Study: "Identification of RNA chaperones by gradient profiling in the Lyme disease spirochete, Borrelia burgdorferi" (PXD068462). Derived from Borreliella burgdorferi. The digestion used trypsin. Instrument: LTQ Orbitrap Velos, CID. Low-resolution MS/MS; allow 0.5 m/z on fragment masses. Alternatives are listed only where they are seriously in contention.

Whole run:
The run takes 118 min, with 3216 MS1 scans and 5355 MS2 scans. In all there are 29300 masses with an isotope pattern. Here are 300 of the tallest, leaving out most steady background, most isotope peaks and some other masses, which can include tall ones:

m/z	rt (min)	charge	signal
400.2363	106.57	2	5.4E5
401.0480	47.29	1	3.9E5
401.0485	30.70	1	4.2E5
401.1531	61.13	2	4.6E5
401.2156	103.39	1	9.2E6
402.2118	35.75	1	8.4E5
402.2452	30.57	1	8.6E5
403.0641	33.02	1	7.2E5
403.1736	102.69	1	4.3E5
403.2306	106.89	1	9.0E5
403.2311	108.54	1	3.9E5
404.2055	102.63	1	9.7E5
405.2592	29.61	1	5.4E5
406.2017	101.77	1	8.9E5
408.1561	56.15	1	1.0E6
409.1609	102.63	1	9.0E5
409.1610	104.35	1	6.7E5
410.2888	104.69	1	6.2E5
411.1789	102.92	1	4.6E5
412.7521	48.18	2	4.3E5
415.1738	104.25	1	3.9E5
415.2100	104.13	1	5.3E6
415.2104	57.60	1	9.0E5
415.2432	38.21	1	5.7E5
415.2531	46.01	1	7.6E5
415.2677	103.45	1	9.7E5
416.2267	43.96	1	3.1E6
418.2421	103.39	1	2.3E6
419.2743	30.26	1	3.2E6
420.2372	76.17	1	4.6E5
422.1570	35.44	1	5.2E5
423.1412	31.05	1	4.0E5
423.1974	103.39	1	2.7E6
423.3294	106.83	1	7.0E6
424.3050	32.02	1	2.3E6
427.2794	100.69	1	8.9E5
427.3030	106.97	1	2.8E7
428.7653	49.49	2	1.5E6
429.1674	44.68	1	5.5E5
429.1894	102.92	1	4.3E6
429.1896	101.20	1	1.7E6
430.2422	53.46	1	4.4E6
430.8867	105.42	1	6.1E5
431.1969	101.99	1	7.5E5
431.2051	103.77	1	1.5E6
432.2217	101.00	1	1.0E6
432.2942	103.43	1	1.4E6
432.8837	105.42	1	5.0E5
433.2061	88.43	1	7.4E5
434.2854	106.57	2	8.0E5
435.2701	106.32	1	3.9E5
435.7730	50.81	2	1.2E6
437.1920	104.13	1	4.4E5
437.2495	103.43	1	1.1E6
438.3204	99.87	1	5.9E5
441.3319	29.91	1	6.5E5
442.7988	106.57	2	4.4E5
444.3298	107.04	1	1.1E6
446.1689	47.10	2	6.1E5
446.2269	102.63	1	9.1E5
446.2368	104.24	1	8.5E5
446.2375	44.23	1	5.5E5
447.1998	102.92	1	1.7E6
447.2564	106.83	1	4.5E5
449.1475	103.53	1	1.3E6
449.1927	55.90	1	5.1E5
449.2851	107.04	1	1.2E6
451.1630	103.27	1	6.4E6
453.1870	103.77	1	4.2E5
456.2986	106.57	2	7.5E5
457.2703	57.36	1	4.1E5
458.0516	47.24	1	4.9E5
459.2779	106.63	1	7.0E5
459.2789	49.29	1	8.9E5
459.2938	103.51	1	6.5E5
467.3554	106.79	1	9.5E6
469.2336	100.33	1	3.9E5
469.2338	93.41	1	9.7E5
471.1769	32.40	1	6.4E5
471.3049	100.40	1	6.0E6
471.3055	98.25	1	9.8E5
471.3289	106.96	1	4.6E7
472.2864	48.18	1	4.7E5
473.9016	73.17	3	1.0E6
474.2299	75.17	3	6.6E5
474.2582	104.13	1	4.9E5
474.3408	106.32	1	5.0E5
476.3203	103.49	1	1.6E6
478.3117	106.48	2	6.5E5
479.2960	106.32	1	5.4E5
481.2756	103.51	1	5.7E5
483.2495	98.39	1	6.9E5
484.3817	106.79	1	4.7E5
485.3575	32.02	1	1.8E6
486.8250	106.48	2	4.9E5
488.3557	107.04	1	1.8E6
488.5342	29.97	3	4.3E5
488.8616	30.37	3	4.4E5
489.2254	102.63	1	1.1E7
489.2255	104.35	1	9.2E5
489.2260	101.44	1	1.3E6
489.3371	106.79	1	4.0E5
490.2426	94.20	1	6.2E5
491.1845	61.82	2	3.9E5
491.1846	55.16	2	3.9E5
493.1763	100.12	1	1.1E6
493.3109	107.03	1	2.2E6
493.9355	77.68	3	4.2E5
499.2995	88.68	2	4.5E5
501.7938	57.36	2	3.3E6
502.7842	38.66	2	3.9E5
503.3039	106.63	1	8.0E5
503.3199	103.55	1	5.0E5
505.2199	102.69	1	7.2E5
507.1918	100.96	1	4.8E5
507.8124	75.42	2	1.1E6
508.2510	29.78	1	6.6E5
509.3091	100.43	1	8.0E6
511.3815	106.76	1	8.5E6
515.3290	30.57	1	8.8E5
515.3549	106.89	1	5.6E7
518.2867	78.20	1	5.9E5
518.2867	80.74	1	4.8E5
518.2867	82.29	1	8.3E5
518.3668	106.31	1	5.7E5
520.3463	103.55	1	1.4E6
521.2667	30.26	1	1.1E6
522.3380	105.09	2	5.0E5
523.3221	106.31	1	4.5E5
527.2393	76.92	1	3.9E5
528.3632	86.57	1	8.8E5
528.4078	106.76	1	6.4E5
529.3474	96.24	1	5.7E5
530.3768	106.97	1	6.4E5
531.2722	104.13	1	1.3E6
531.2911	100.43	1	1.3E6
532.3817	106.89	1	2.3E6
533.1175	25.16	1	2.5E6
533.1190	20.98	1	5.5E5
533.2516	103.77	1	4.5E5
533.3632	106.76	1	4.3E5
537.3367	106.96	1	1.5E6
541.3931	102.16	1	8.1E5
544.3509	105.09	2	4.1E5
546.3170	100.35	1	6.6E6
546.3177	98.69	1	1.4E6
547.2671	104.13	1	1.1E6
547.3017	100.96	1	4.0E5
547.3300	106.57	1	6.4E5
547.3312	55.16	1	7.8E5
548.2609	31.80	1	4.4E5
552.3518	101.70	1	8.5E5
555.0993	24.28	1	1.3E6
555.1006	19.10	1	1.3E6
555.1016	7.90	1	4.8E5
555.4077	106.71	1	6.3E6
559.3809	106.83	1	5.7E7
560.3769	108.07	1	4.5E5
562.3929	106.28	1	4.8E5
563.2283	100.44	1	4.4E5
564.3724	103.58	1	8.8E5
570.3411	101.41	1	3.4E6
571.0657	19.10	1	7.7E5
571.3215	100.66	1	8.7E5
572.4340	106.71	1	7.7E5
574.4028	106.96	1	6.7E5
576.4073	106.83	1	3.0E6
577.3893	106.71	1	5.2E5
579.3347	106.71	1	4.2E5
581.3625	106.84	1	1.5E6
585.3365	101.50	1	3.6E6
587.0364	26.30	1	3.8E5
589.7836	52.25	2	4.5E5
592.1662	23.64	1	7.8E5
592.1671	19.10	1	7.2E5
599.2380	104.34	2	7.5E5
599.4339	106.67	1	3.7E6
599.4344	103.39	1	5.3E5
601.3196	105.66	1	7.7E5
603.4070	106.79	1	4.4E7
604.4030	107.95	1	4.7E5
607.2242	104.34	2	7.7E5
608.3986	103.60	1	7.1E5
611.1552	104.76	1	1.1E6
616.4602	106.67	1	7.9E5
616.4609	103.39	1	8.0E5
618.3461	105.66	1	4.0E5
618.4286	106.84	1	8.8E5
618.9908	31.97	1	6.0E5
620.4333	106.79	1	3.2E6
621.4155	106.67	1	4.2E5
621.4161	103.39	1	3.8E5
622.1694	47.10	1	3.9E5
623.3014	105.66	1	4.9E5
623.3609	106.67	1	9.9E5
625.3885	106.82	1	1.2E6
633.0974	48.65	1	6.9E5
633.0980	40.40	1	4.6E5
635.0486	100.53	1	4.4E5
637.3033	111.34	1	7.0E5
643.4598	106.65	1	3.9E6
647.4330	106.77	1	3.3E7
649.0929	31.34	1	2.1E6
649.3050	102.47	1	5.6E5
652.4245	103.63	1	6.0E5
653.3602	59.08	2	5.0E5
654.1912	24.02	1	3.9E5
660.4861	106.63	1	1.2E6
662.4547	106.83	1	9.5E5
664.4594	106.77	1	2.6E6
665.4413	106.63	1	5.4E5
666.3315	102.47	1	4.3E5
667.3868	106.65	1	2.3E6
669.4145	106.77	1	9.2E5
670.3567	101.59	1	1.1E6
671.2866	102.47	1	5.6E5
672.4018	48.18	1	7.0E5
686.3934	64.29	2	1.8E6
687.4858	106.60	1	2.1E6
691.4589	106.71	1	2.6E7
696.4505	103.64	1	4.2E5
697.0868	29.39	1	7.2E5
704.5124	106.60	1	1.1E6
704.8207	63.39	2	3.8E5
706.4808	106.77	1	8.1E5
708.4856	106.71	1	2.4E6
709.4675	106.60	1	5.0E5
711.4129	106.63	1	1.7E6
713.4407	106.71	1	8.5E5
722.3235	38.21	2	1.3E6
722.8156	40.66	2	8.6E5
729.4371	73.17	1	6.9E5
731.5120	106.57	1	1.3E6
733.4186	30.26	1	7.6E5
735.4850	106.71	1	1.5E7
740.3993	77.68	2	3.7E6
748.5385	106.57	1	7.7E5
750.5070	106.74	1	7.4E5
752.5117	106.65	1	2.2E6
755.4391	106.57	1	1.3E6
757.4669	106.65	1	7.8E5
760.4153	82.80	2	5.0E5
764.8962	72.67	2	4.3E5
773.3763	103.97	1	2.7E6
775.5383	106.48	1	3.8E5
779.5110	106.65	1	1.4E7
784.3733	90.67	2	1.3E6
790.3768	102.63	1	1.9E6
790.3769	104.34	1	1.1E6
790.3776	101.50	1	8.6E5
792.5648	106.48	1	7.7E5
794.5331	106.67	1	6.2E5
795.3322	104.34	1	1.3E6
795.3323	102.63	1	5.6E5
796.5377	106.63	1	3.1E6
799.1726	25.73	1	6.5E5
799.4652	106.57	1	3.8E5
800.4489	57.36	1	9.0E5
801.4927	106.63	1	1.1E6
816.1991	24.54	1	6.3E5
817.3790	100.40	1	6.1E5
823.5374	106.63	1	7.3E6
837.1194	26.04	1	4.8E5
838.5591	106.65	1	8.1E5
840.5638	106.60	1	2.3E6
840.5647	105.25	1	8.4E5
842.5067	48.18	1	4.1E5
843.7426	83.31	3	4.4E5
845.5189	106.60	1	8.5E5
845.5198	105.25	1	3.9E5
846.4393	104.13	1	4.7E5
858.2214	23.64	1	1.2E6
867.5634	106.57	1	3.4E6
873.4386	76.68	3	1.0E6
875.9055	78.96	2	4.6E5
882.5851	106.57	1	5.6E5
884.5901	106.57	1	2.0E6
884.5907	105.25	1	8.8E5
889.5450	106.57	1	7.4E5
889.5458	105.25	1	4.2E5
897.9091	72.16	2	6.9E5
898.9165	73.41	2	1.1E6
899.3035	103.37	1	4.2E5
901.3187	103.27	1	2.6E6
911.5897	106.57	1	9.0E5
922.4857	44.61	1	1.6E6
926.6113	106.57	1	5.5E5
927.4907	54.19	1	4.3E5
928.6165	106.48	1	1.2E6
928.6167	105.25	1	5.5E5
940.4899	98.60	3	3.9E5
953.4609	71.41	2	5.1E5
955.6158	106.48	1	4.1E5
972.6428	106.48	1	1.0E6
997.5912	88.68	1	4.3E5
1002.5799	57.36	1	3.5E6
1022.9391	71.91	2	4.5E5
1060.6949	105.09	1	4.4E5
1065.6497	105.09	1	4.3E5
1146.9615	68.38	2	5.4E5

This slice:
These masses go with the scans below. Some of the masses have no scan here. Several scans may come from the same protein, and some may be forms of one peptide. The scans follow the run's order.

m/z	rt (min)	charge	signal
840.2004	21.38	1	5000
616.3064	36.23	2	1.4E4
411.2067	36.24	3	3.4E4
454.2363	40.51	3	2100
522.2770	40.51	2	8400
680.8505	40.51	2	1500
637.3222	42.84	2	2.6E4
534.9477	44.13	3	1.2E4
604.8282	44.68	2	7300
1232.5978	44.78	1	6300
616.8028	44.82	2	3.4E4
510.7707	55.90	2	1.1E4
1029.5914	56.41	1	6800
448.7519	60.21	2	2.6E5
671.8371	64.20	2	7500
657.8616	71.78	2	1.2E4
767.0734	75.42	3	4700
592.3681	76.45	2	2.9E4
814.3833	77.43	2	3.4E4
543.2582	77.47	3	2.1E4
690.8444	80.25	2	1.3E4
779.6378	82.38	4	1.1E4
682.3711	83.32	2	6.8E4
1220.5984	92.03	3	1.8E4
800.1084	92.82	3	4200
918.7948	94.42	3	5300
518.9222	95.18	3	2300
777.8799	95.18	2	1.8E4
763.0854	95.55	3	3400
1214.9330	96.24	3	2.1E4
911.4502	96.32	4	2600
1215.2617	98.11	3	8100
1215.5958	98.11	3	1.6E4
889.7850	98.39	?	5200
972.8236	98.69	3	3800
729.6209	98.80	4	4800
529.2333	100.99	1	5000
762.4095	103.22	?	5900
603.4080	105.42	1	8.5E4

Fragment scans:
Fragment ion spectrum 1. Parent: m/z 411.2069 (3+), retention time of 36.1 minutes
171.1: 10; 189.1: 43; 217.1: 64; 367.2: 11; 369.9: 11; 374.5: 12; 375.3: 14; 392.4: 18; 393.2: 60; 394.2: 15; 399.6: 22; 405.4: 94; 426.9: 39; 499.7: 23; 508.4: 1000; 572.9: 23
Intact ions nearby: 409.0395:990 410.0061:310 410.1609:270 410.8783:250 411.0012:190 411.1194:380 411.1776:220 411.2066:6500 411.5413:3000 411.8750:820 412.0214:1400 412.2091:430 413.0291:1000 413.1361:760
Annotation: 189.1 is a2+, 217.1 is b2+, 405.4 is p-H2O+++, 426.9 is y7++, 508.4 is y8++, 572.9 is y9++
Candidate: SEYNNLHVQK
Est. probability: 99%
Next best: none close
Protein: Probable M18 family aminopeptidase 1 (apeA, P0C925)

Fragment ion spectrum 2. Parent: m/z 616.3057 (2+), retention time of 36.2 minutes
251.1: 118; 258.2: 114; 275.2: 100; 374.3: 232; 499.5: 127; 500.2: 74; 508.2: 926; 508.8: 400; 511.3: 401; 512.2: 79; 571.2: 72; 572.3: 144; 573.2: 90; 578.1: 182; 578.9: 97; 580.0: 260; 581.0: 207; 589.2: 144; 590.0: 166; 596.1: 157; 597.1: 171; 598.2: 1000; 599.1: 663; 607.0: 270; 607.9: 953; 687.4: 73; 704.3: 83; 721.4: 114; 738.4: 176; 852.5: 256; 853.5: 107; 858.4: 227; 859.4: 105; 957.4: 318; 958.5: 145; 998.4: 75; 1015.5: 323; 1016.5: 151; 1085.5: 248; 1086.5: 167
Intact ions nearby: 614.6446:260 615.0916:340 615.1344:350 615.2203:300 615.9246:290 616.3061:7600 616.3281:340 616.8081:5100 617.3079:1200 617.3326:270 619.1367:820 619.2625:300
Annotation: 275.2 is y2+, 374.3 is y3+, 508.2 is y8++, 511.3 is y4+, 512.2 is y4+ 13C, 704.3 is b6-NH3+, 721.4 is b6+ or y6-NH3+, 738.4 is y6+, 852.5 is y7+, 853.5 is y7+ 13C, 858.4 is b7+, 859.4 is b7+ 13C, 957.4 is b8+, 958.5 is b8+ 13C, 998.4 is y8-NH3+, 1015.5 is y8+, 1016.5 is y8+ 13C, 1085.5 is b9+, 1086.5 is b9+ 13C
Candidate: SEYNNLHVQK
Est. probability: 99%
Next best: none close
Protein: Probable M18 family aminopeptidase 1 (apeA, P0C925)

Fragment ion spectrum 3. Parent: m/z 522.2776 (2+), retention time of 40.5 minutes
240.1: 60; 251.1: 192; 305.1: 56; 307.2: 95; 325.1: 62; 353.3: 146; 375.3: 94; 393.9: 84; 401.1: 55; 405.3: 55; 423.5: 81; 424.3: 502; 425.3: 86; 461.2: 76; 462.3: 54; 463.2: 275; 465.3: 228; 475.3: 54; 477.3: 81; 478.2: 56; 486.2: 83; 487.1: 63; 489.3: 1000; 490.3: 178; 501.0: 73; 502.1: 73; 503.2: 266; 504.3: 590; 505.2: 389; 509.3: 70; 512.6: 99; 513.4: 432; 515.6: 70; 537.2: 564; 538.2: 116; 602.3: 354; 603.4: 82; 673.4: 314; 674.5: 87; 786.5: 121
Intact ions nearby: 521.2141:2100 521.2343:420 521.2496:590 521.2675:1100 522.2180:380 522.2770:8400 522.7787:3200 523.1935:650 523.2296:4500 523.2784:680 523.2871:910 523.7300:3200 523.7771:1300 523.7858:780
Annotation: 240.1 is b2-H2O+, 353.3 is b3-H2O+, 375.3 is y3+, 393.9 is y7++, 424.3 is b4-H2O+, 425.3 is b4-H2O+ 13C, 489.3 is y4+, 490.3 is y4+ 13C, 513.4 is p-H2O++, 602.3 is y5+, 603.4 is y5+ 13C, 673.4 is y6+, 674.5 is y6+ 13C, 786.5 is y7+
Candidate: EQIAINEAR
Est. probability: 99%
Next best: none close
Protein: Small ribosomal subunit protein uS2 (rpsB, O51149)

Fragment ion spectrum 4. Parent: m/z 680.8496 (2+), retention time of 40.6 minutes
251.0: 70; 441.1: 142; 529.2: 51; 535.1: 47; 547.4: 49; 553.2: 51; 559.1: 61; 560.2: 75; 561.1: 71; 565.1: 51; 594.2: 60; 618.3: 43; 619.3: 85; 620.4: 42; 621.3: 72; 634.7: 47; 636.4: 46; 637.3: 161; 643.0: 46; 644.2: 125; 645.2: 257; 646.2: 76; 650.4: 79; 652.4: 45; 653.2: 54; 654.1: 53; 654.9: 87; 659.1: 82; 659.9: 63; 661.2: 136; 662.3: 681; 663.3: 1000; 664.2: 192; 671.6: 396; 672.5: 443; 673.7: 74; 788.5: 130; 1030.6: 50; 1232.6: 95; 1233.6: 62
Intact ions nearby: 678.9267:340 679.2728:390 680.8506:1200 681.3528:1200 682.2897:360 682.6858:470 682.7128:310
Annotation: 560.2 is y5+, 671.6 is p-H2O++, 788.5 is y7+, 1030.6 is y9+, 1232.6 is y11+, 1233.6 is y11+ 13C
Candidate: KSDEIVEGENLK
Est. probability: 90%
Next best: none close
Protein: Probable M18 family aminopeptidase 1 (apeA, P0C925)

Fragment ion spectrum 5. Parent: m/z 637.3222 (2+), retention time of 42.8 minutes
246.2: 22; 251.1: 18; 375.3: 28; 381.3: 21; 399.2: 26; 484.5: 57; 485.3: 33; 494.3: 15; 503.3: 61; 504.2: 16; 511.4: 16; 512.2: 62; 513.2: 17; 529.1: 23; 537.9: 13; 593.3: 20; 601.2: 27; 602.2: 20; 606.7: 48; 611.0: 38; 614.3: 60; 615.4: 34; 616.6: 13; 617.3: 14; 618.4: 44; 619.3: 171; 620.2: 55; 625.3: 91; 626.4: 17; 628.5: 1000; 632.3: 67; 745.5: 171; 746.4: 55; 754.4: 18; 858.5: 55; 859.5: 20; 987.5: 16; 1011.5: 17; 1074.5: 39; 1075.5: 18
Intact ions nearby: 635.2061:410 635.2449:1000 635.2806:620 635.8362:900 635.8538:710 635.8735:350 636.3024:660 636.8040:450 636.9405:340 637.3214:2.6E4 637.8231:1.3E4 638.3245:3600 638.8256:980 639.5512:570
Annotation: 246.2 is y2+, 375.3 is y3+, 399.2 is b4-NH3+, 503.3 is y4+, 504.2 is y4+ 13C, 512.2 is b5-NH3+, 513.2 is b5-NH3+ 13C, 625.3 is b6-NH3+, 626.4 is b6-NH3+ 13C, 628.5 is p-H2O++, 632.3 is y5+, 745.5 is y6+, 746.4 is y6+ 13C, 754.4 is b7-NH3+, 858.5 is y7+, 859.5 is y7+ 13C, 1011.5 is b9-NH3+, 1074.5 is y9+, 1075.5 is y9+ 13C
Candidate: QASEIIEQEAR
Est. probability: 99%
Next best: none close
Protein: Small ribosomal subunit protein uS2 (rpsB, O51149)

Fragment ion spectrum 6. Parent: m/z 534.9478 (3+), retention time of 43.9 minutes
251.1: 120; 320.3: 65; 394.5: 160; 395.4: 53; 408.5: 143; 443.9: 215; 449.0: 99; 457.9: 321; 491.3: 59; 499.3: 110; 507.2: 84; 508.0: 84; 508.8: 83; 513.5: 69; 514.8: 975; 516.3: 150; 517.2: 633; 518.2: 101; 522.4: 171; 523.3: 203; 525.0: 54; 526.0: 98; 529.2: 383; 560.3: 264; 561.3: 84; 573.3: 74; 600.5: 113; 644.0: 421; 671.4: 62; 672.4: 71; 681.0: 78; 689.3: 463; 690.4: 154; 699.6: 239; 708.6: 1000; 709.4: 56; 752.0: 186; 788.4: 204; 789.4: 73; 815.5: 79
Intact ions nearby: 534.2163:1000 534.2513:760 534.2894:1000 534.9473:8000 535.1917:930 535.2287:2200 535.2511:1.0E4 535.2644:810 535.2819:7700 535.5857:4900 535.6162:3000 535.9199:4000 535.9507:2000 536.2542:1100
Annotation: 394.5 is y7++, 408.5 is b7++, 457.9 is b8++, 516.3 is y9++, 522.4 is b9++, 529.2 is p-H2O+++, 560.3 is y5+, 561.3 is y5+ 13C, 671.4 is y6-H2O+, 681.0 is y12++, 689.3 is y6+, 690.4 is y6+ 13C, 788.4 is y7+, 789.4 is y7+ 13C, 815.5 is b7+
Candidate: NKKSDEIVEGENLK
Est. probability: 99%
Next best: none close
Protein: Probable M18 family aminopeptidase 1 (apeA, P0C925)

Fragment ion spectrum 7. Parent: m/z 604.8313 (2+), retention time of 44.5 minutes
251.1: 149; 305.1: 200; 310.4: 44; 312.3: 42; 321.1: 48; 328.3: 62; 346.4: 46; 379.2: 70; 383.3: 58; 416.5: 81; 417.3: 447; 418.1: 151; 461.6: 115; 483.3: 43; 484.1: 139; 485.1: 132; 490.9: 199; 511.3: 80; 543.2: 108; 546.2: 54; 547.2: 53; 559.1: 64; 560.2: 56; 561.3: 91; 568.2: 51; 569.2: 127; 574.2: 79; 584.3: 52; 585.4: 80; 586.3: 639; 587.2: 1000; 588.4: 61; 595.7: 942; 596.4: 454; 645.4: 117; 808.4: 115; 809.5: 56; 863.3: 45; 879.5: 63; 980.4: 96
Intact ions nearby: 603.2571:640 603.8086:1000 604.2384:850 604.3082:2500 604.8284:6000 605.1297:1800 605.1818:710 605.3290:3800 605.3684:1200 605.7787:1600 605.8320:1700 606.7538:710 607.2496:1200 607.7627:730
Annotation: 312.3 is b3-H2O+, 328.3 is y3-H2O+, 346.4 is y3+, 383.3 is b4-H2O+, 490.9 is y9++, 546.2 is b5-H2O+, 574.2 is y5+, 595.7 is p-H2O++, 645.4 is y6+, 808.4 is y7+, 809.5 is y7+ 13C, 863.3 is b8+, 879.5 is y8+, 980.4 is y9+
Candidate: EVTAYALDKAK
Est. probability: 99%
Next best: none close
Protein: Probable M18 family aminopeptidase 1 (apeA, P0C925)

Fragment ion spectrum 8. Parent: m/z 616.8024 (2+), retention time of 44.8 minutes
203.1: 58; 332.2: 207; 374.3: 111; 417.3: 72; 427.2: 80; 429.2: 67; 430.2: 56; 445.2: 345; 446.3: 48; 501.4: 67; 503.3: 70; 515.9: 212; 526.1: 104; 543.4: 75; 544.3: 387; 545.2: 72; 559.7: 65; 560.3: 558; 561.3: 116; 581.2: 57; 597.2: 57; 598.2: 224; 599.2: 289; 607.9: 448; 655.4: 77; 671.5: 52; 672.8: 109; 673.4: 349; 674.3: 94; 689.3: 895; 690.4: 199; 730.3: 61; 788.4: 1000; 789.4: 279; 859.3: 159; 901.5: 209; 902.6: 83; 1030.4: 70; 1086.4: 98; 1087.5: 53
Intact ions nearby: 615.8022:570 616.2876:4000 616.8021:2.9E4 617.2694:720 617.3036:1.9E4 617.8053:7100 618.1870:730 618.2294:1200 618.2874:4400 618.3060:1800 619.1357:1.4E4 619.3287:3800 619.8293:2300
Compared with scan 4, this peptide measures about 128.09 Da lighter. Recurring here: that scan's y5+, y7+ and y9+.
Annotation: 203.1 is b2+, 332.2 is b3+, 374.3 is y3+, 417.3 is a4+, 427.2 is b4-H2O+, 445.2 is b4+, 446.3 is b4+ 13C, 503.3 is y4+, 515.9 is y9++, 526.1 is b5-H2O+, 543.4 is y5-NH3+, 544.3 is b5+, 545.2 is b5+ 13C, 560.3 is y5+, 561.3 is y5+ 13C, 607.9 is p-H2O++, 655.4 is b6-H2O+, 673.4 is b6+, 674.3 is b6+ 13C, 689.3 is y6+, 690.4 is y6+ 13C, 730.3 is b7+, 788.4 is y7+, 789.4 is y7+ 13C, 859.3 is b8+, 901.5 is y8+, 902.6 is y8+ 13C, 1030.4 is y9+, 1086.4 is b10+, 1087.5 is b10+ 13C
Candidate: SDEIVEGENLK
Est. probability: 99%
Next best: none close
Protein: Probable M18 family aminopeptidase 1 (apeA, P0C925)

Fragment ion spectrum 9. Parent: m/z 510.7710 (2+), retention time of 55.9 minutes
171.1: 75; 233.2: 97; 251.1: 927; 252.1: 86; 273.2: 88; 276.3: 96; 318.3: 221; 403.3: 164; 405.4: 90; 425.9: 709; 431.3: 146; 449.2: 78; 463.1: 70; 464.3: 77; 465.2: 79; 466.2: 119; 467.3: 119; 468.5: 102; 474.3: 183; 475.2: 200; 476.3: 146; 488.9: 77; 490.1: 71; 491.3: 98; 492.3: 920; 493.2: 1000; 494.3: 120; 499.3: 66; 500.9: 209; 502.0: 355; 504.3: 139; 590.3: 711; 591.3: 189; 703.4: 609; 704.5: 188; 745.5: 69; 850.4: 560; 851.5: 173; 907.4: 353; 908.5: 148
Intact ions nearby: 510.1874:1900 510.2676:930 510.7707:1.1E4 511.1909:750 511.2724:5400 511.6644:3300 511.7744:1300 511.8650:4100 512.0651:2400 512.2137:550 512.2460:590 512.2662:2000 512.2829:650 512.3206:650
Annotation: 171.1 is b2+, 276.3 is y2+, 318.3 is b3+, 405.4 is y3+, 425.9 is y7++, 431.3 is b4+, 476.3 is y4+, 502.0 is p-H2O++, 590.3 is y5+, 591.3 is y5+ 13C, 703.4 is y6+, 704.5 is y6+ 13C, 745.5 is b7+, 850.4 is y7+, 851.5 is y7+ 13C, 907.4 is y8+, 908.5 is y8+ 13C
Candidate: LGFINAEEK
Est. probability: 99%
Next best: none close
Protein: Probable M18 family aminopeptidase 1 (apeA, P0C925)

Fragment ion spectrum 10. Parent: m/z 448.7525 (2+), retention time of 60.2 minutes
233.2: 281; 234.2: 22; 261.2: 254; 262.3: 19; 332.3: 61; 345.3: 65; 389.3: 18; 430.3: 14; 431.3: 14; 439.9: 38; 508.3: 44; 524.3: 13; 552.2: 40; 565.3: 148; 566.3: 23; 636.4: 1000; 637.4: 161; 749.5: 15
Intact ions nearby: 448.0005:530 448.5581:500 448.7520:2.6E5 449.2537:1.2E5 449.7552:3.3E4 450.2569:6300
Annotation: 233.2 is a2+, 261.2 is b2+, 332.3 is b3+, 345.3 is y3+, 389.3 is b4+, 439.9 is p-H2O++, 508.3 is y4+, 552.2 is b5+, 565.3 is y5+, 566.3 is y5+ 13C, 636.4 is y6+, 637.4 is y6+ 13C
Candidate: FLAGYGIR
Est. probability: 99%
Next best: none close
Protein: Probable M18 family aminopeptidase 1 (apeA, P0C925)

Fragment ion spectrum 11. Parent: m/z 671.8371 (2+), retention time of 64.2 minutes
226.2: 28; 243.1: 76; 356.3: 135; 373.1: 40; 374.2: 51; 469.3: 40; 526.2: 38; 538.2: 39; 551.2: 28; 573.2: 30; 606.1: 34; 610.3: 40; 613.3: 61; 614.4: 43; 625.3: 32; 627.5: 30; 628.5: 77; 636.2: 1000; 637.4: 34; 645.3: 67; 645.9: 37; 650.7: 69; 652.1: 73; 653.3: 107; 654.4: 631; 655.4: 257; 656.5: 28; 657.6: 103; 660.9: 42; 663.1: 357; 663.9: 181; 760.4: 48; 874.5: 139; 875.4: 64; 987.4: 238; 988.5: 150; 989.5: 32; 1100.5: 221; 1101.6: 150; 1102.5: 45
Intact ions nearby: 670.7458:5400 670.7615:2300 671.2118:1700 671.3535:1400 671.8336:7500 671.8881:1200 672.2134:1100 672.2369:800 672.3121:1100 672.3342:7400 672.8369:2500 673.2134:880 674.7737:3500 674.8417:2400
Annotation: 226.2 is b2-NH3+, 243.1 is b2+, 356.3 is b3+, 469.3 is b4+, 526.2 is y4+, 613.3 is y5+, 663.1 is p-H2O++, 760.4 is y6+, 874.5 is y7+, 875.4 is y7+ 13C, 987.4 is y8+, 988.5 is y8+ 13C, 1100.5 is y9+, 1101.6 is y9+ 13C
Candidate: NQILNFSESYK
Est. probability: 99%
Next best: none close
Protein: Probable M18 family aminopeptidase 1 (apeA, P0C925)

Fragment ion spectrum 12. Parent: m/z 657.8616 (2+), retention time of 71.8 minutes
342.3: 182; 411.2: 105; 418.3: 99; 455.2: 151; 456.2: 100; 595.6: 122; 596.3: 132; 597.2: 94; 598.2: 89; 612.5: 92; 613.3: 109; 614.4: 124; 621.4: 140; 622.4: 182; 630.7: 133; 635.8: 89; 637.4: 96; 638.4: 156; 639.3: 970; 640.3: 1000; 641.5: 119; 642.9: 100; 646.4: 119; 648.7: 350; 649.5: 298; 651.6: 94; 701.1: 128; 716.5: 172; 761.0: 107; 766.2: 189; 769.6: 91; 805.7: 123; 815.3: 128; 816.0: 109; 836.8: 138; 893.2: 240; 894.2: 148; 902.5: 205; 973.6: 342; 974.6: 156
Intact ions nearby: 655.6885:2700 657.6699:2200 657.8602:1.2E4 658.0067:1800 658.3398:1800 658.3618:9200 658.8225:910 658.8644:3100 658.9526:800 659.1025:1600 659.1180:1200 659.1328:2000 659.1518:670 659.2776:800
Annotation: 342.3 is b3+, 418.3 is y4+, 648.7 is p-H2O++, 716.5 is y7+, 902.5 is y8+, 973.6 is y9+, 974.6 is y9+ 13C
Candidate: NNIAWQVATLGK
Est. probability: 90%
Next best: none close
Protein: Probable M18 family aminopeptidase 1 (apeA, P0C925)

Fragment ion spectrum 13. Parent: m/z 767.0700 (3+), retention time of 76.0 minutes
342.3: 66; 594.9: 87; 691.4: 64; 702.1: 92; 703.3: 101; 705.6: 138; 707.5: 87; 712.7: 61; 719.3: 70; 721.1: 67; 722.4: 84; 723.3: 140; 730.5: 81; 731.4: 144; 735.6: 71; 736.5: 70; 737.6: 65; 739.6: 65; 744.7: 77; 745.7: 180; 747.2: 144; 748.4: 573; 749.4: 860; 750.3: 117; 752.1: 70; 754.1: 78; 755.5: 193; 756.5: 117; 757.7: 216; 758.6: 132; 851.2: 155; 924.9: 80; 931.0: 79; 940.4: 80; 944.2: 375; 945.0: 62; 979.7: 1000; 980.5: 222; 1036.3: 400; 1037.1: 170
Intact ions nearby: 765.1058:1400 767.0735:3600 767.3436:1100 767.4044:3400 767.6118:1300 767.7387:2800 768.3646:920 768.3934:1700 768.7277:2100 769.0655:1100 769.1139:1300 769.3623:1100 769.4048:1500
Annotation: 342.3 is b3+, 594.9 is y13++, 691.4 is y21+++, 702.1 is y15++, 754.1 is b14-H2O++, 851.2 is y18++, 944.2 is y19++, 979.7 is y20++, 1036.3 is y21++
Candidate: NNIAWQVATLGKVEEGGGGTVAK
Est. probability: 90%
Next best: none close
Protein: Probable M18 family aminopeptidase 1 (apeA, P0C925)

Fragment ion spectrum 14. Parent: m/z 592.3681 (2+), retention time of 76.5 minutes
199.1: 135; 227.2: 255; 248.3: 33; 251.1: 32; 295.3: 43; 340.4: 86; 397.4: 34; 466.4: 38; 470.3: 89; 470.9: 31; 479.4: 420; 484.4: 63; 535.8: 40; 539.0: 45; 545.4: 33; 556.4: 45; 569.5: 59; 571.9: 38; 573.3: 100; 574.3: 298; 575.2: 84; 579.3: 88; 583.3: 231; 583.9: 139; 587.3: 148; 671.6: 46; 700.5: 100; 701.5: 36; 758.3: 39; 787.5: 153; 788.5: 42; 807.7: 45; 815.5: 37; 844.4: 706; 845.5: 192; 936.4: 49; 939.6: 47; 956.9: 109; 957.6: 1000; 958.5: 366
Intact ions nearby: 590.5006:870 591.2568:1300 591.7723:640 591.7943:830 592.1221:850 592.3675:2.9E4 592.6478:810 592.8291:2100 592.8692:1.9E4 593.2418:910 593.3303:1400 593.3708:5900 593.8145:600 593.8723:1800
Annotation: 199.1 is a2+, 227.2 is b2+, 248.3 is y2+, 340.4 is b3+, 397.4 is b4+, 466.4 is b5-H2O+, 470.3 is y9-H2O++, 479.4 is y9++, 484.4 is b5+, 535.8 is y10++, 579.3 is b6-H2O+, 583.3 is p-H2O++, 587.3 is y5+, 700.5 is y6+, 701.5 is y6+ 13C, 787.5 is y7+, 788.5 is y7+ 13C, 807.7 is b8+, 844.4 is y8+, 845.5 is y8+ 13C, 936.4 is b9+, 939.6 is y9-H2O+, 957.6 is y9+, 958.5 is y9+ 13C
Candidate: ILIGSLPIETK
Est. probability: 99%
Next best: none close
Protein: Probable M18 family aminopeptidase 1 (apeA, P0C925)

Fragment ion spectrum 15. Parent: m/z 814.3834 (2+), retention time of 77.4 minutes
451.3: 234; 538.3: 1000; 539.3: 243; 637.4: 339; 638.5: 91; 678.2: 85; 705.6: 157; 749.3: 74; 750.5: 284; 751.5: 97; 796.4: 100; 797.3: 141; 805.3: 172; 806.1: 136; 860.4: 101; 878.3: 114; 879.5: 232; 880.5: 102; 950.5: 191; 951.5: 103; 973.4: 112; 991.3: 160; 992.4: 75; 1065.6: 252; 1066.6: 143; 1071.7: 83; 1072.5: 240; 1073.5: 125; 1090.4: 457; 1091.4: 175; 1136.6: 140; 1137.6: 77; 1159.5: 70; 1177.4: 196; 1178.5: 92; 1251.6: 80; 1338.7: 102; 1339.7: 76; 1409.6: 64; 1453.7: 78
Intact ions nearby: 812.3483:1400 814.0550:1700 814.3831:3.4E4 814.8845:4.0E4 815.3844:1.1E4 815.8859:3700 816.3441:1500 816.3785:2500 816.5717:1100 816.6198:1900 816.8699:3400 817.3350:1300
Annotation: 451.3 is y3+, 538.3 is y4+, 539.3 is y4+ 13C, 637.4 is y5+, 638.5 is y5+ 13C, 678.2 is b7+, 705.6 is y13++, 749.3 is b8+, 750.5 is y6+, 751.5 is y6+ 13C, 805.3 is p-H2O++, 860.4 is b9-H2O+, 878.3 is b9+, 879.5 is y7+, 880.5 is y7+ 13C, 950.5 is y8+, 951.5 is y8+ 13C, 973.4 is b10-H2O+, 991.3 is b10+, 992.4 is b10+ 13C, 1065.6 is y9+, 1066.6 is y9+ 13C, 1072.5 is b11-H2O+, 1073.5 is b11-H2O+ 13C, 1090.4 is b11+, 1091.4 is b11+ 13C, 1136.6 is y10+, 1137.6 is y10+ 13C, 1159.5 is b12-H2O+, 1177.4 is b12+, 1178.5 is b12+ 13C, 1251.6 is y11+, 1338.7 is y12+, 1339.7 is y12+ 13C, 1409.6 is y13+, 1453.7 is b14+
Candidate: SMASDADAELVSYIR
Est. probability: 99%
Next best: none close
Protein: Probable M18 family aminopeptidase 1 (apeA, P0C925)

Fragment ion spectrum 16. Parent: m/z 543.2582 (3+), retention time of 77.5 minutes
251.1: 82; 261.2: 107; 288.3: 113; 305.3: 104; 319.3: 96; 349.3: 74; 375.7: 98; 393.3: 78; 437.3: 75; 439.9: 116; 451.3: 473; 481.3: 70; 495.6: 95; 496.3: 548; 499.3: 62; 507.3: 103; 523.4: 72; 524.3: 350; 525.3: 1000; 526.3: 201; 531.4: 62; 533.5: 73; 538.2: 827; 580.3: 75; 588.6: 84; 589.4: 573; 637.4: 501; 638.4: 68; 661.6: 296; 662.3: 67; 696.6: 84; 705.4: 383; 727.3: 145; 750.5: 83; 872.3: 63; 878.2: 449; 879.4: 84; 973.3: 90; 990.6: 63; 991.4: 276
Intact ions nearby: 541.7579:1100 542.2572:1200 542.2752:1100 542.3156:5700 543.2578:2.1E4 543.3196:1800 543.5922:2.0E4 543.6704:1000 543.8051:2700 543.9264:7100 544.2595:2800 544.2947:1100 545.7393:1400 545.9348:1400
The same neutral mass as scan 15, in a different charge state and at about the same time. The peaks in common include scan 15's b9+, b10+, y3+, y4+, y5+, y6+ and y13++.
Annotation: 288.3 is y2+, 319.3 is y5++, 439.9 is b9++, 451.3 is y3+, 496.3 is b10++, 533.5 is y9++, 538.2 is y4+, 580.3 is b12-H2O++, 589.4 is b12++, 637.4 is y5+, 638.4 is y5+ 13C, 696.6 is y13-H2O++, 705.4 is y13++, 727.3 is b14++, 750.5 is y6+, 878.2 is b9+, 973.3 is b10-H2O+, 991.4 is b10+
Candidate: SMASDADAELVSYIR
Est. probability: 99%
Next best: none close
Protein: Probable M18 family aminopeptidase 1 (apeA, P0C925)

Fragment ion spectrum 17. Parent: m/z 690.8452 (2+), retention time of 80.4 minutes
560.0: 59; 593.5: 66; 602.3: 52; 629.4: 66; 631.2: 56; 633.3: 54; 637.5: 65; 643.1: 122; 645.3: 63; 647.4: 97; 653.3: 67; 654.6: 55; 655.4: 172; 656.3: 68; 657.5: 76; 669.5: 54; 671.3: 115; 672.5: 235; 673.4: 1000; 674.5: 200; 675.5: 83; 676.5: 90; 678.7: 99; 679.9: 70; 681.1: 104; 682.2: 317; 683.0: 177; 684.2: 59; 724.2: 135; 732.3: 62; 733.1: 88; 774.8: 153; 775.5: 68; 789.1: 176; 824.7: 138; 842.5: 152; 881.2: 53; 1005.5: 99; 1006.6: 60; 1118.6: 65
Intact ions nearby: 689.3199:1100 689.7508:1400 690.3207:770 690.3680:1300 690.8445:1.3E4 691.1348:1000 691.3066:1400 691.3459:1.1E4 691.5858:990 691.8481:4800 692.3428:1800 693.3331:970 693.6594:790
Annotation: 653.3 is b5+, 657.5 is y5+, 682.2 is p-H2O++, 842.5 is y7+, 1005.5 is y8+, 1006.6 is y8+ 13C, 1118.6 is y9+
Candidate: FDLYNAYLAYK
Est. probability: 90%
Next best: none close
Protein: Probable M18 family aminopeptidase 1 (apeA, P0C925)

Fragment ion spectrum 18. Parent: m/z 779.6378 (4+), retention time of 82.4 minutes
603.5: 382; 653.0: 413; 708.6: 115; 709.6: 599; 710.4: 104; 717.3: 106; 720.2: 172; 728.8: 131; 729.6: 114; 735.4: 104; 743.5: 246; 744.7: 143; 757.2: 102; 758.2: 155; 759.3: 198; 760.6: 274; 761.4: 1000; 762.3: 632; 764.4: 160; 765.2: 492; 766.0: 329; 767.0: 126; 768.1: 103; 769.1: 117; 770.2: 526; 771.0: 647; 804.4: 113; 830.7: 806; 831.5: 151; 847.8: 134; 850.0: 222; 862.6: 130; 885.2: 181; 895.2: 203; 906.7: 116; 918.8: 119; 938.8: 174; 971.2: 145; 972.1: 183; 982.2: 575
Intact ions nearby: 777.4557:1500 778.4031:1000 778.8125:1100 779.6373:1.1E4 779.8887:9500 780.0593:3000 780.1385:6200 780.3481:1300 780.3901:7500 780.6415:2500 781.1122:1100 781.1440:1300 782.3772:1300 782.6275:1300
Annotation: 603.5 is y12++, 653.0 is y13++, 709.6 is y14++, 830.7 is y16++, 850.0 is b14++, 895.2 is y17++, 906.7 is b15++, 938.8 is y18++, 982.2 is y19++
Candidate: YKIEEEDFVSSEIEIVPAGTAKDVGFDK
Est. probability: 90%
Next best: none close
Protein: Probable M18 family aminopeptidase 1 (apeA, P0C925)

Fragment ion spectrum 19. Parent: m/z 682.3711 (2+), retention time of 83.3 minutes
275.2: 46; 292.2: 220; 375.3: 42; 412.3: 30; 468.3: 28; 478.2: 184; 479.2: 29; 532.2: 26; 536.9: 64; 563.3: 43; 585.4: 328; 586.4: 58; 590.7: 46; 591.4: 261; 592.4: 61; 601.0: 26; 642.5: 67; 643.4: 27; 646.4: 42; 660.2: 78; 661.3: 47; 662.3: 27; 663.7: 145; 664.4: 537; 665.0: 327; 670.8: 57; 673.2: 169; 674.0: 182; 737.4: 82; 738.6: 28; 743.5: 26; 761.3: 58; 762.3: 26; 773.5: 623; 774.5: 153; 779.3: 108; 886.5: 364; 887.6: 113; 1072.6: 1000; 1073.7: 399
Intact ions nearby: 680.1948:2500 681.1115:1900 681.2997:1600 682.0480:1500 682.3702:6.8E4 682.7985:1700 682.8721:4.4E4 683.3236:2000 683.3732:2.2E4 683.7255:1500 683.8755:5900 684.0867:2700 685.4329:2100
Annotation: 275.2 is b2-NH3+, 292.2 is b2+, 375.3 is y3+, 478.2 is b3+, 479.2 is b3+ 13C, 536.9 is y9++, 563.3 is a4+, 585.4 is y5+, 586.4 is y5+ 13C, 591.4 is b4+, 592.4 is b4+ 13C, 601.0 is y10++, 673.2 is p-H2O++, 761.3 is b6-H2O+, 773.5 is y7+, 774.5 is y7+ 13C, 779.3 is b6+, 886.5 is y8+, 887.6 is y8+ 13C, 1072.6 is y9+, 1073.7 is y9+ 13C
Candidate: YQWLSTPLSIR
Est. probability: 99%
Next best: none close
Protein: Probable M18 family aminopeptidase 1 (apeA, P0C925)

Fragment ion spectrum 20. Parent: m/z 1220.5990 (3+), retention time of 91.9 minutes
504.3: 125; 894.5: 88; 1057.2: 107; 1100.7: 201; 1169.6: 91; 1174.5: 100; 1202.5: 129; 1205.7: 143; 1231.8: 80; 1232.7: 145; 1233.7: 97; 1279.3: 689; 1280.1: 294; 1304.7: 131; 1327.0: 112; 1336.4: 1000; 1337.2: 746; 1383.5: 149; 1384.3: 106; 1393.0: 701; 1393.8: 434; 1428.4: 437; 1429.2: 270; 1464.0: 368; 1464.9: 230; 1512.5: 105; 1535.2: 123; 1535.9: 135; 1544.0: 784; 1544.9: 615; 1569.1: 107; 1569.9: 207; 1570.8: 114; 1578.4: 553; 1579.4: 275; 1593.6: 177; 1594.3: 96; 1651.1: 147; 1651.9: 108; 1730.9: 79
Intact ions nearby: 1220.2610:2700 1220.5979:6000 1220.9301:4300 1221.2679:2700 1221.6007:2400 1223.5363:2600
Annotation: 504.3 is y4+, 894.5 is y8+, 1057.2 is y19++, 1100.7 is y20++, 1169.6 is b22-H2O++, 1174.5 is y21++, 1232.7 is y11+, 1233.7 is y11+ 13C, 1279.3 is y23++, 1336.4 is y24++, 1383.5 is b26++, 1393.0 is y25++, 1428.4 is y26++, 1464.0 is y27++, 1544.0 is y28++, 1578.4 is b30++, 1593.6 is y29++, 1651.1 is y30++
Candidate: SISADVC(+57.02)AAINPLFSSVHDEQNAPQLGYGIPIM(+15.99)K via the M+1 peak
Est. probability: 80%
Next best: none close
Protein: Probable M18 family aminopeptidase 1 (apeA, P0C925), if the peptide is right

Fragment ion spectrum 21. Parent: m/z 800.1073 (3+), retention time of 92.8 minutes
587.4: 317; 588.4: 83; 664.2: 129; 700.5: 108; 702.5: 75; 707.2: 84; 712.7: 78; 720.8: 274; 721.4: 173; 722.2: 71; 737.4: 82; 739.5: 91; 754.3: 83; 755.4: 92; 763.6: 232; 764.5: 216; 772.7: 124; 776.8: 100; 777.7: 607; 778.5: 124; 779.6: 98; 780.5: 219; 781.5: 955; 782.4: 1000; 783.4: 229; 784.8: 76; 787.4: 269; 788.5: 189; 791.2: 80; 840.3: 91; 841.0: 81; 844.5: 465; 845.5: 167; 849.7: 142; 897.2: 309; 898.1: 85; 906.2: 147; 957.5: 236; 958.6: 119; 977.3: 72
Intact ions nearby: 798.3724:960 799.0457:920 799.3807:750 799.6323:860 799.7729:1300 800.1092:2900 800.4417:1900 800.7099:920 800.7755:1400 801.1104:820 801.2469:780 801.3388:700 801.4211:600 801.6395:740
Annotation: 587.4 is y5+, 588.4 is y5+ 13C, 700.5 is y6+, 720.8 is b13++, 777.7 is b14++, 787.4 is y7+, 844.5 is y8+, 845.5 is y8+ 13C, 849.7 is b16++, 897.2 is b17-H2O++, 906.2 is b17++, 957.5 is y9+, 958.6 is y9+ 13C, 977.3 is y18++
Candidate: SDEIVEGENLKILIGSLPIETK via the M+1 peak
Est. probability: 85%
Next best: none close
Protein: Probable M18 family aminopeptidase 1 (apeA, P0C925)

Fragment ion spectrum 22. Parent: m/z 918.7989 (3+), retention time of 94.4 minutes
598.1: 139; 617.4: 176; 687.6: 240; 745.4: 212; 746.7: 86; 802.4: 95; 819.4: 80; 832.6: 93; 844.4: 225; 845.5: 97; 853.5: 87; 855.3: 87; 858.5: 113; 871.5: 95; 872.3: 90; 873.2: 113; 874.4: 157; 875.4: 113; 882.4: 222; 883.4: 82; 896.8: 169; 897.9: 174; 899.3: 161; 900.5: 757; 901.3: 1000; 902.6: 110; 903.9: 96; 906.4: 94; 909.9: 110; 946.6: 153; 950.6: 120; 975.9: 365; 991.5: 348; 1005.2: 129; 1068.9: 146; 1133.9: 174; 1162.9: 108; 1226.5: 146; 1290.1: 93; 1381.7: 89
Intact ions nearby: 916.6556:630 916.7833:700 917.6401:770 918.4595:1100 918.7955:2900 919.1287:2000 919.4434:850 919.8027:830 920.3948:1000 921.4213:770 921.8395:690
Annotation: 617.4 is y4+, 687.6 is y11++, 745.4 is y5+, 832.6 is b16++, 844.4 is y6+, 845.5 is y6+ 13C, 873.2 is b17-H2O++, 946.6 is y16++ or b18-H2O++, 991.5 is y7+, 1005.2 is b19++, 1068.9 is b20++, 1133.9 is y19++, 1226.5 is b22++, 1290.1 is b23++
Candidate: ESATVTC(+57.02)LVKGFSPADVFVQWQQR via the M+1 peak
Est. probability: 90%
Next best: none close

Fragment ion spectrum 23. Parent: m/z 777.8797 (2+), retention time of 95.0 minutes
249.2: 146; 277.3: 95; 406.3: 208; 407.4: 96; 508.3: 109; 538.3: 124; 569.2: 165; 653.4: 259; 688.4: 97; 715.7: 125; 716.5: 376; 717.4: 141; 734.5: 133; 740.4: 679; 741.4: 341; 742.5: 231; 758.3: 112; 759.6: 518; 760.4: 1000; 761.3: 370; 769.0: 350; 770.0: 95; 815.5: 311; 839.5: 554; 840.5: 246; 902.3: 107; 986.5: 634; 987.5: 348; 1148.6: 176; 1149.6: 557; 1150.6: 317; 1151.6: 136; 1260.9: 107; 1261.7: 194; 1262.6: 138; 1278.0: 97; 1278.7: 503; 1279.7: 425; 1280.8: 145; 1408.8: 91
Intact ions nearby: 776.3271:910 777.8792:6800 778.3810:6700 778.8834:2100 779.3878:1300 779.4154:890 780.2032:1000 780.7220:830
Annotation: 249.2 is a2+, 277.3 is b2+, 406.3 is b3+, 407.4 is y3+, 538.3 is y4+, 569.2 is b4+, 653.4 is y5+, 688.4 is a5+, 716.5 is b5+, 717.4 is b5+ 13C, 740.4 is y6+, 741.4 is y6+ 13C, 769.0 is p-H2O++, 815.5 is b6+, 839.5 is y7+, 840.5 is y7+ 13C, 986.5 is y8+, 987.5 is y8+ 13C, 1148.6 is b9+, 1149.6 is y9+, 1150.6 is y9+ 13C, 1261.7 is b10+, 1262.6 is b10+ 13C, 1278.7 is y10+, 1279.7 is y10+ 13C, 1408.8 is b11+
Candidate: YLEYFVSDMIFK
Est. probability: 99%
Next best: none close
Protein: Probable M18 family aminopeptidase 1 (apeA, P0C925)

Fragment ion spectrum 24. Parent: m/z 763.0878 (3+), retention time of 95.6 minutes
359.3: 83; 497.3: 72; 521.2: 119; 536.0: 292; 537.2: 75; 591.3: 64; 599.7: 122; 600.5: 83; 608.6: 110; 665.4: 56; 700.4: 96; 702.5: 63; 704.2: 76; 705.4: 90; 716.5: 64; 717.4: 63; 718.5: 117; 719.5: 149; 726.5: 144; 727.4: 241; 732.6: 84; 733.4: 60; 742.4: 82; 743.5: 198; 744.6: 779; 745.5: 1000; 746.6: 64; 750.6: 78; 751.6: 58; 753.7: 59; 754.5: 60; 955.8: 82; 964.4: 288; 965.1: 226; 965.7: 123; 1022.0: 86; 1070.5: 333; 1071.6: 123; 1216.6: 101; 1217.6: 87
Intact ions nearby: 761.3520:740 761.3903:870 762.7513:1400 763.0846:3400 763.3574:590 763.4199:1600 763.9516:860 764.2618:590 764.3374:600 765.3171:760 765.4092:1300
Annotation: 359.3 is y3+, 536.0 is y10++, 608.6 is b11++, 732.6 is y6+, 742.4 is b7+, 964.4 is b18++, 1022.0 is b19++, 1070.5 is y10+ or b20++, 1216.6 is b11+, 1217.6 is b11+ 13C
Candidate: NLTGIKDMETLPGAIFIIDPK via the M+1 peak
Est. probability: 45%
Next best: none close
Protein: Small ribosomal subunit protein uS2 (rpsB, O51149), if the peptide is right

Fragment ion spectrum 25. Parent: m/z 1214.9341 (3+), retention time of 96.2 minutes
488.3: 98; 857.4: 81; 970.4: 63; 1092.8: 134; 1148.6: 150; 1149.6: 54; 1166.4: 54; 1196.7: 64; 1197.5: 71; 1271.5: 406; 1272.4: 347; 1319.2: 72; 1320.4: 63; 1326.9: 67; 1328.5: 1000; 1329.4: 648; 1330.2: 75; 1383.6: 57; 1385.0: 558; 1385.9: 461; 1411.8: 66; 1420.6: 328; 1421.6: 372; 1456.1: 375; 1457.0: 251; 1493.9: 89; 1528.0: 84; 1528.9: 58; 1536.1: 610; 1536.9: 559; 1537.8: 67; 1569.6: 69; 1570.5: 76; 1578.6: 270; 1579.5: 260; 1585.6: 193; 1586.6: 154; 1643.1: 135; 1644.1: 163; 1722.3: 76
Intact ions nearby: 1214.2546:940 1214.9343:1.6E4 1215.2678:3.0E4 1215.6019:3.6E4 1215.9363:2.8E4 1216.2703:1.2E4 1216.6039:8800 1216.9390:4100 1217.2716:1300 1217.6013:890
Annotation: 488.3 is y4+, 857.4 is b9-H2O+, 970.4 is b10-H2O+, 1092.8 is y20++, 1148.6 is y32+++, 1166.4 is y21++, 1271.5 is y23++, 1319.2 is y24-H2O++, 1326.9 is b25++, 1328.5 is y24++, 1385.0 is y25++, 1420.6 is y26++, 1456.1 is y27++, 1536.1 is y28++, 1578.6 is b30++, 1585.6 is y29++, 1643.1 is y30++, 1722.3 is y32++
Candidate: SISADVC(+57.02)AAINPLFSSVHDEQNAPQLGYGIPIMK
Est. probability: 90%
Next best: none close
Protein: Probable M18 family aminopeptidase 1 (apeA, P0C925)

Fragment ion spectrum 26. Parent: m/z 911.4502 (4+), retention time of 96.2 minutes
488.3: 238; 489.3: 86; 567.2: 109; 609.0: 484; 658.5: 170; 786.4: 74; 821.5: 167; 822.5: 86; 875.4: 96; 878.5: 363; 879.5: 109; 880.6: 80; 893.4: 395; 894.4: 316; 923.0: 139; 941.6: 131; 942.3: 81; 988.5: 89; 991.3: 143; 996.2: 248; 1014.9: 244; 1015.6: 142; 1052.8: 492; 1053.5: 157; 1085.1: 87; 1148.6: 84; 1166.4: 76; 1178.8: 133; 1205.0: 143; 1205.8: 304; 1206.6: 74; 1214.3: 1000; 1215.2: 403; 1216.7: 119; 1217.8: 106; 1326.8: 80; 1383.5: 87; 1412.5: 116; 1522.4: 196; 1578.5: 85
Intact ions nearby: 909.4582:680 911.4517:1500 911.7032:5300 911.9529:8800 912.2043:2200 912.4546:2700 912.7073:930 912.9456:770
The same neutral mass as scan 25, at another charge and at about the same time. Recurring here: scan 25's b25++, b30++, y4+, y21++ and y32+++.
Annotation: 488.3 is y4+, 489.3 is y4+ 13C, 609.0 is y11++, 658.5 is y6+, 786.4 is b8-H2O+, 821.5 is y7+, 822.5 is y7+ 13C, 875.4 is b9+, 878.5 is y8+, 879.5 is y8+ 13C, 988.5 is b10+, 1148.6 is y32+++, 1166.4 is y21++, 1178.8 is b22++, 1214.3 is b23++, 1216.7 is y11+, 1217.8 is y11+ 13C, 1326.8 is b25++, 1383.5 is b26++, 1578.5 is b30++
Candidate: SISADVC(+57.02)AAINPLFSSVHDEQNAPQLGYGIPIMK
Est. probability: 90%
Next best: none close
Protein: Probable M18 family aminopeptidase 1 (apeA, P0C925)

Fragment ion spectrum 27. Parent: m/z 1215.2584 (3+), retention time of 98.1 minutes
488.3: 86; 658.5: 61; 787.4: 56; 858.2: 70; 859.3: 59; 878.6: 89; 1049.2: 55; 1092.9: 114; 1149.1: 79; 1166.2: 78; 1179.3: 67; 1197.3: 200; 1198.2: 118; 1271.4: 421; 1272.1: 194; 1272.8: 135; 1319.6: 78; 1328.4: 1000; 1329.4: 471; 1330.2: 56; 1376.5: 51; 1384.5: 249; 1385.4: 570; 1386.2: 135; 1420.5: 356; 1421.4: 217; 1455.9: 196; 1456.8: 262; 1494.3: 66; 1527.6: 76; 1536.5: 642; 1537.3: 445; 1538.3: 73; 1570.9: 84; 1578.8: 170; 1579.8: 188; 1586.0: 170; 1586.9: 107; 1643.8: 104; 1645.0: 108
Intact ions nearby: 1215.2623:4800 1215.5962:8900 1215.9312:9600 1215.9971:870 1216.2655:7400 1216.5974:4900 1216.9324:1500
Annotation: 488.3 is y4+, 658.5 is y6+, 787.4 is b8-NH3+, 878.6 is y8+, 1092.9 is y20++, 1166.2 is y21++, 1179.3 is b22++, 1271.4 is y23++, 1319.6 is y24-H2O++, 1328.4 is y24++, 1385.4 is y25++, 1420.5 is y26++, 1536.5 is y28++, 1578.8 is b30++, 1586.0 is y29++, 1643.8 is y30++
Candidate: SISADVC(+57.02)AAIN(+0.98)PLFSSVHDEQNAPQLGYGIPIMK
Est. probability: 35%
Next best: SISADVC(+57.02)AAINPLFSSVHDEQN(+0.98)APQLGYGIPIMK, 25%; SISADVC(+57.02)AAINPLFSSVHDEQ(+0.98)NAPQLGYGIPIMK, 10%; SISADVC(+57.02)AAINPLFSSVHDEQNAPQ(+0.98)LGYGIPIMK, 10%
Too few site-determining ions to place the modification firmly.
Protein: Probable M18 family aminopeptidase 1 (apeA, P0C925), if the peptide is right

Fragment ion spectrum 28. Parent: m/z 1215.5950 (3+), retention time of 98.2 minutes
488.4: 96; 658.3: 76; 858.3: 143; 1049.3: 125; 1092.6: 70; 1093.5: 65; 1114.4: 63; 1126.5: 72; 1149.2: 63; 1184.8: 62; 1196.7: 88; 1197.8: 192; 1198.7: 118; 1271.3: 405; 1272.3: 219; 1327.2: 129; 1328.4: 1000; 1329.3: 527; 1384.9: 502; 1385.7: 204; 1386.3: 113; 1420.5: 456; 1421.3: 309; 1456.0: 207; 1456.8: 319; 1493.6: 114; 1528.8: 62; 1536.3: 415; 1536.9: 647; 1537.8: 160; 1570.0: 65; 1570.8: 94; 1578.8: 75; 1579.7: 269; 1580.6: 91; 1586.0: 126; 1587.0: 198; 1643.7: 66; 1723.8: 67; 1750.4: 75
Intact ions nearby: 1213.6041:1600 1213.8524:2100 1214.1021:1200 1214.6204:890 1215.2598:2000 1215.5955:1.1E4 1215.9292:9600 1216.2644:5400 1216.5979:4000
Annotation: 488.4 is y4+, 658.3 is y6+, 1049.3 is y19++ or b20-H2O++, 1092.6 is y20++, 1271.3 is y23++, 1327.2 is b25++, 1328.4 is y24++, 1384.9 is y25++, 1420.5 is y26++, 1456.0 is y27++, 1493.6 is b28++, 1536.3 is y28++, 1578.8 is b30++, 1586.0 is y29++, 1643.7 is y30++
Candidate: SISADVC(+57.02)AAIN(+0.98)PLFSSVHDEQNAPQLGYGIPIMK via the M+1 peak
Est. probability: 80%
Next best: SISADVC(+57.02)AAINPLFSSVHDEQNAPQ(+0.98)LGYGIPIMK via the M+1 peak, 5%
Protein: Probable M18 family aminopeptidase 1 (apeA, P0C925)

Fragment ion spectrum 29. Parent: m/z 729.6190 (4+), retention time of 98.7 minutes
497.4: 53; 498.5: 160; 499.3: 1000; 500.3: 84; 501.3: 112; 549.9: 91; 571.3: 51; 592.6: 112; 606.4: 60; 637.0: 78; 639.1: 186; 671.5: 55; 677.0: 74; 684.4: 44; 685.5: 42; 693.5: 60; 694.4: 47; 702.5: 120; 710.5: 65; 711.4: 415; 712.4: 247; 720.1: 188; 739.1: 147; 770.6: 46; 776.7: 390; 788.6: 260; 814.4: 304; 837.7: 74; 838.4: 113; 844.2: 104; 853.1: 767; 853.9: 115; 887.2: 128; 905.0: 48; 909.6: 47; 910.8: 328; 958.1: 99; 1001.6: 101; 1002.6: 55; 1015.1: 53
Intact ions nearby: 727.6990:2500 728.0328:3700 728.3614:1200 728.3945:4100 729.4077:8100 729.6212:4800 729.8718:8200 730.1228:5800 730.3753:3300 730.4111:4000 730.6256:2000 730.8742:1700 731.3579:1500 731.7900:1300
Annotation: 501.3 is b10++, 549.9 is b11++, 571.3 is b6-H2O+, 606.4 is b12++, 637.0 is y11++, 639.1 is y17+++, 684.4 is b7-H2O+, 702.5 is b7+, 776.7 is y21+++, 788.6 is y14++, 814.4 is y22+++, 853.1 is y15++, 909.6 is y16++, 910.8 is y25+++, 958.1 is y17++, 1001.6 is b10+, 1002.6 is b10+ 13C, 1015.1 is y18++
Candidate: SVAFAIIGKNPIEDGMNFIVSHTDSPR
Est. probability: 90%
Next best: none close
Protein: Probable M18 family aminopeptidase 1 (apeA, P0C925)

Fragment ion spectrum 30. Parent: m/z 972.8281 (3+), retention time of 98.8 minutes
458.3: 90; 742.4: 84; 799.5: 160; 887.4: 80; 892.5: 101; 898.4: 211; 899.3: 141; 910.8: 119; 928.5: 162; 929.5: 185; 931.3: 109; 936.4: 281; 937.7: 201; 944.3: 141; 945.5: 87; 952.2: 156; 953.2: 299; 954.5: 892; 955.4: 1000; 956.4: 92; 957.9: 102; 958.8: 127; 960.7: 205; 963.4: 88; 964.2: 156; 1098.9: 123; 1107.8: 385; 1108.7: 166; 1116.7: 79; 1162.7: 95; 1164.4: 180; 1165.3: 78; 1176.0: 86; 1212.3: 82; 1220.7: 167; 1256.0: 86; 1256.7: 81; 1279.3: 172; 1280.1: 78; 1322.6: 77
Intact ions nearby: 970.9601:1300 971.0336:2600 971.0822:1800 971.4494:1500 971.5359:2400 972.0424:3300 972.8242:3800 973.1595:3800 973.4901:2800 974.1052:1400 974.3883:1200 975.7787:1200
Annotation: 458.3 is b5-H2O+, 799.5 is y7+, 898.4 is y8+, 899.3 is y8+ 13C, 910.8 is y25+++, 944.3 is b18-H2O++, 953.2 is b18++, 957.9 is y17++, 1098.9 is b11+ or y20-H2O++, 1107.8 is y20++, 1164.4 is y21++, 1220.7 is y22++, 1279.3 is b24++, 1322.6 is b25++
Candidate: SVAFAIIGKNPIEDGMNFIVSHTDSPR via the M+1 peak
Est. probability: 85%
Next best: none close
Protein: Probable M18 family aminopeptidase 1 (apeA, P0C925)

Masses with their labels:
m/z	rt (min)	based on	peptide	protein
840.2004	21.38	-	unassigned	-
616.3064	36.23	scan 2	SEYNNLHVQK	apeA
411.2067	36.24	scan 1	SEYNNLHVQK	apeA
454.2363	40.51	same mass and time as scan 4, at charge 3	KSDEIVEGENLK	apeA
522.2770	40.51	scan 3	EQIAINEAR	rpsB
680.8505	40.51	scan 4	KSDEIVEGENLK	apeA
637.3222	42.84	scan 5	QASEIIEQEAR	rpsB
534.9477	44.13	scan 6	NKKSDEIVEGENLK	apeA
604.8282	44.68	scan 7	EVTAYALDKAK	apeA
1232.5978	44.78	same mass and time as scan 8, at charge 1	SDEIVEGENLK	apeA
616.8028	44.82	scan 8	SDEIVEGENLK	apeA
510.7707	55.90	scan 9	LGFINAEEK	apeA
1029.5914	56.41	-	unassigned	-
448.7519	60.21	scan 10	FLAGYGIR	apeA
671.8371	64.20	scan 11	NQILNFSESYK	apeA
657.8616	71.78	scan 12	NNIAWQVATLGK	apeA
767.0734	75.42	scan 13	NNIAWQVATLGKVEEGGGGTVAK	apeA
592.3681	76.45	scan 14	ILIGSLPIETK	apeA
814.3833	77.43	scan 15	SMASDADAELVSYIR	apeA
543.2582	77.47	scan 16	SMASDADAELVSYIR	apeA
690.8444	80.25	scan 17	FDLYNAYLAYK	apeA
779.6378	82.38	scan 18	YKIEEEDFVSSEIEIVPAGTAKDVGFDK	apeA
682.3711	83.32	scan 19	YQWLSTPLSIR	apeA
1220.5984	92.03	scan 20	SISADVC(+57.02)AAINPLFSSVHDEQNAPQLGYGIPIM(+15.99)K via the M+1 peak (uncertain)	apeA, if the peptide is right
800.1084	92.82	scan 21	SDEIVEGENLKILIGSLPIETK via the M+1 peak	apeA
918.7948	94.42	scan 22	ESATVTC(+57.02)LVKGFSPADVFVQWQQR via the M+1 peak	-
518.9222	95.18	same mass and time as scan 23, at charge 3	YLEYFVSDMIFK	apeA
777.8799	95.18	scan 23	YLEYFVSDMIFK	apeA
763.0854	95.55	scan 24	NLTGIKDMETLPGAIFIIDPK via the M+1 peak (only a guess)	rpsB, if the peptide is right
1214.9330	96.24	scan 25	SISADVC(+57.02)AAINPLFSSVHDEQNAPQLGYGIPIMK	apeA
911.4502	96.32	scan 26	SISADVC(+57.02)AAINPLFSSVHDEQNAPQLGYGIPIMK	apeA
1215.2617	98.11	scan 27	SISADVC(+57.02)AAIN(+0.98)PLFSSVHDEQNAPQLGYGIPIMK (only a guess)	apeA, if the peptide is right
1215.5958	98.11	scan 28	SISADVC(+57.02)AAIN(+0.98)PLFSSVHDEQNAPQLGYGIPIMK via the M+1 peak (uncertain)	apeA
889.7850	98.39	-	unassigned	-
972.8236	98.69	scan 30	SVAFAIIGKNPIEDGMNFIVSHTDSPR via the M+1 peak	apeA
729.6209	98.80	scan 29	SVAFAIIGKNPIEDGMNFIVSHTDSPR	apeA
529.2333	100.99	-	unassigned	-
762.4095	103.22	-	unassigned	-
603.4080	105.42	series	probably an ethoxylated polymer, one of a series with steps of C2H4O	-

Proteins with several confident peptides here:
- Scans 1, 2, 4, 6, 7, 8, 9, 10, 11, 12, 13, 14, 15, 16, 17, 18, 19, 21, 23, 25, 26, 28, 29 and 30: 19 peptides of Probable M18 family aminopeptidase 1 (apeA, P0C925). These scans cover residues 16-26, 37-47, 49-57, 74-100, 128-138, 178-202, 219-246, 300-311, 315-324, 331-364, 372-386, 392-422 and 443-453 of its 458 residues. Scans 20 and 27 may belong here too.
- Scans 3 and 5: 2 peptides of Small ribosomal subunit protein uS2 (rpsB, O51149). These scans cover residues 75-85 and 169-177 of its 260 residues. Scan 24 may belong here too.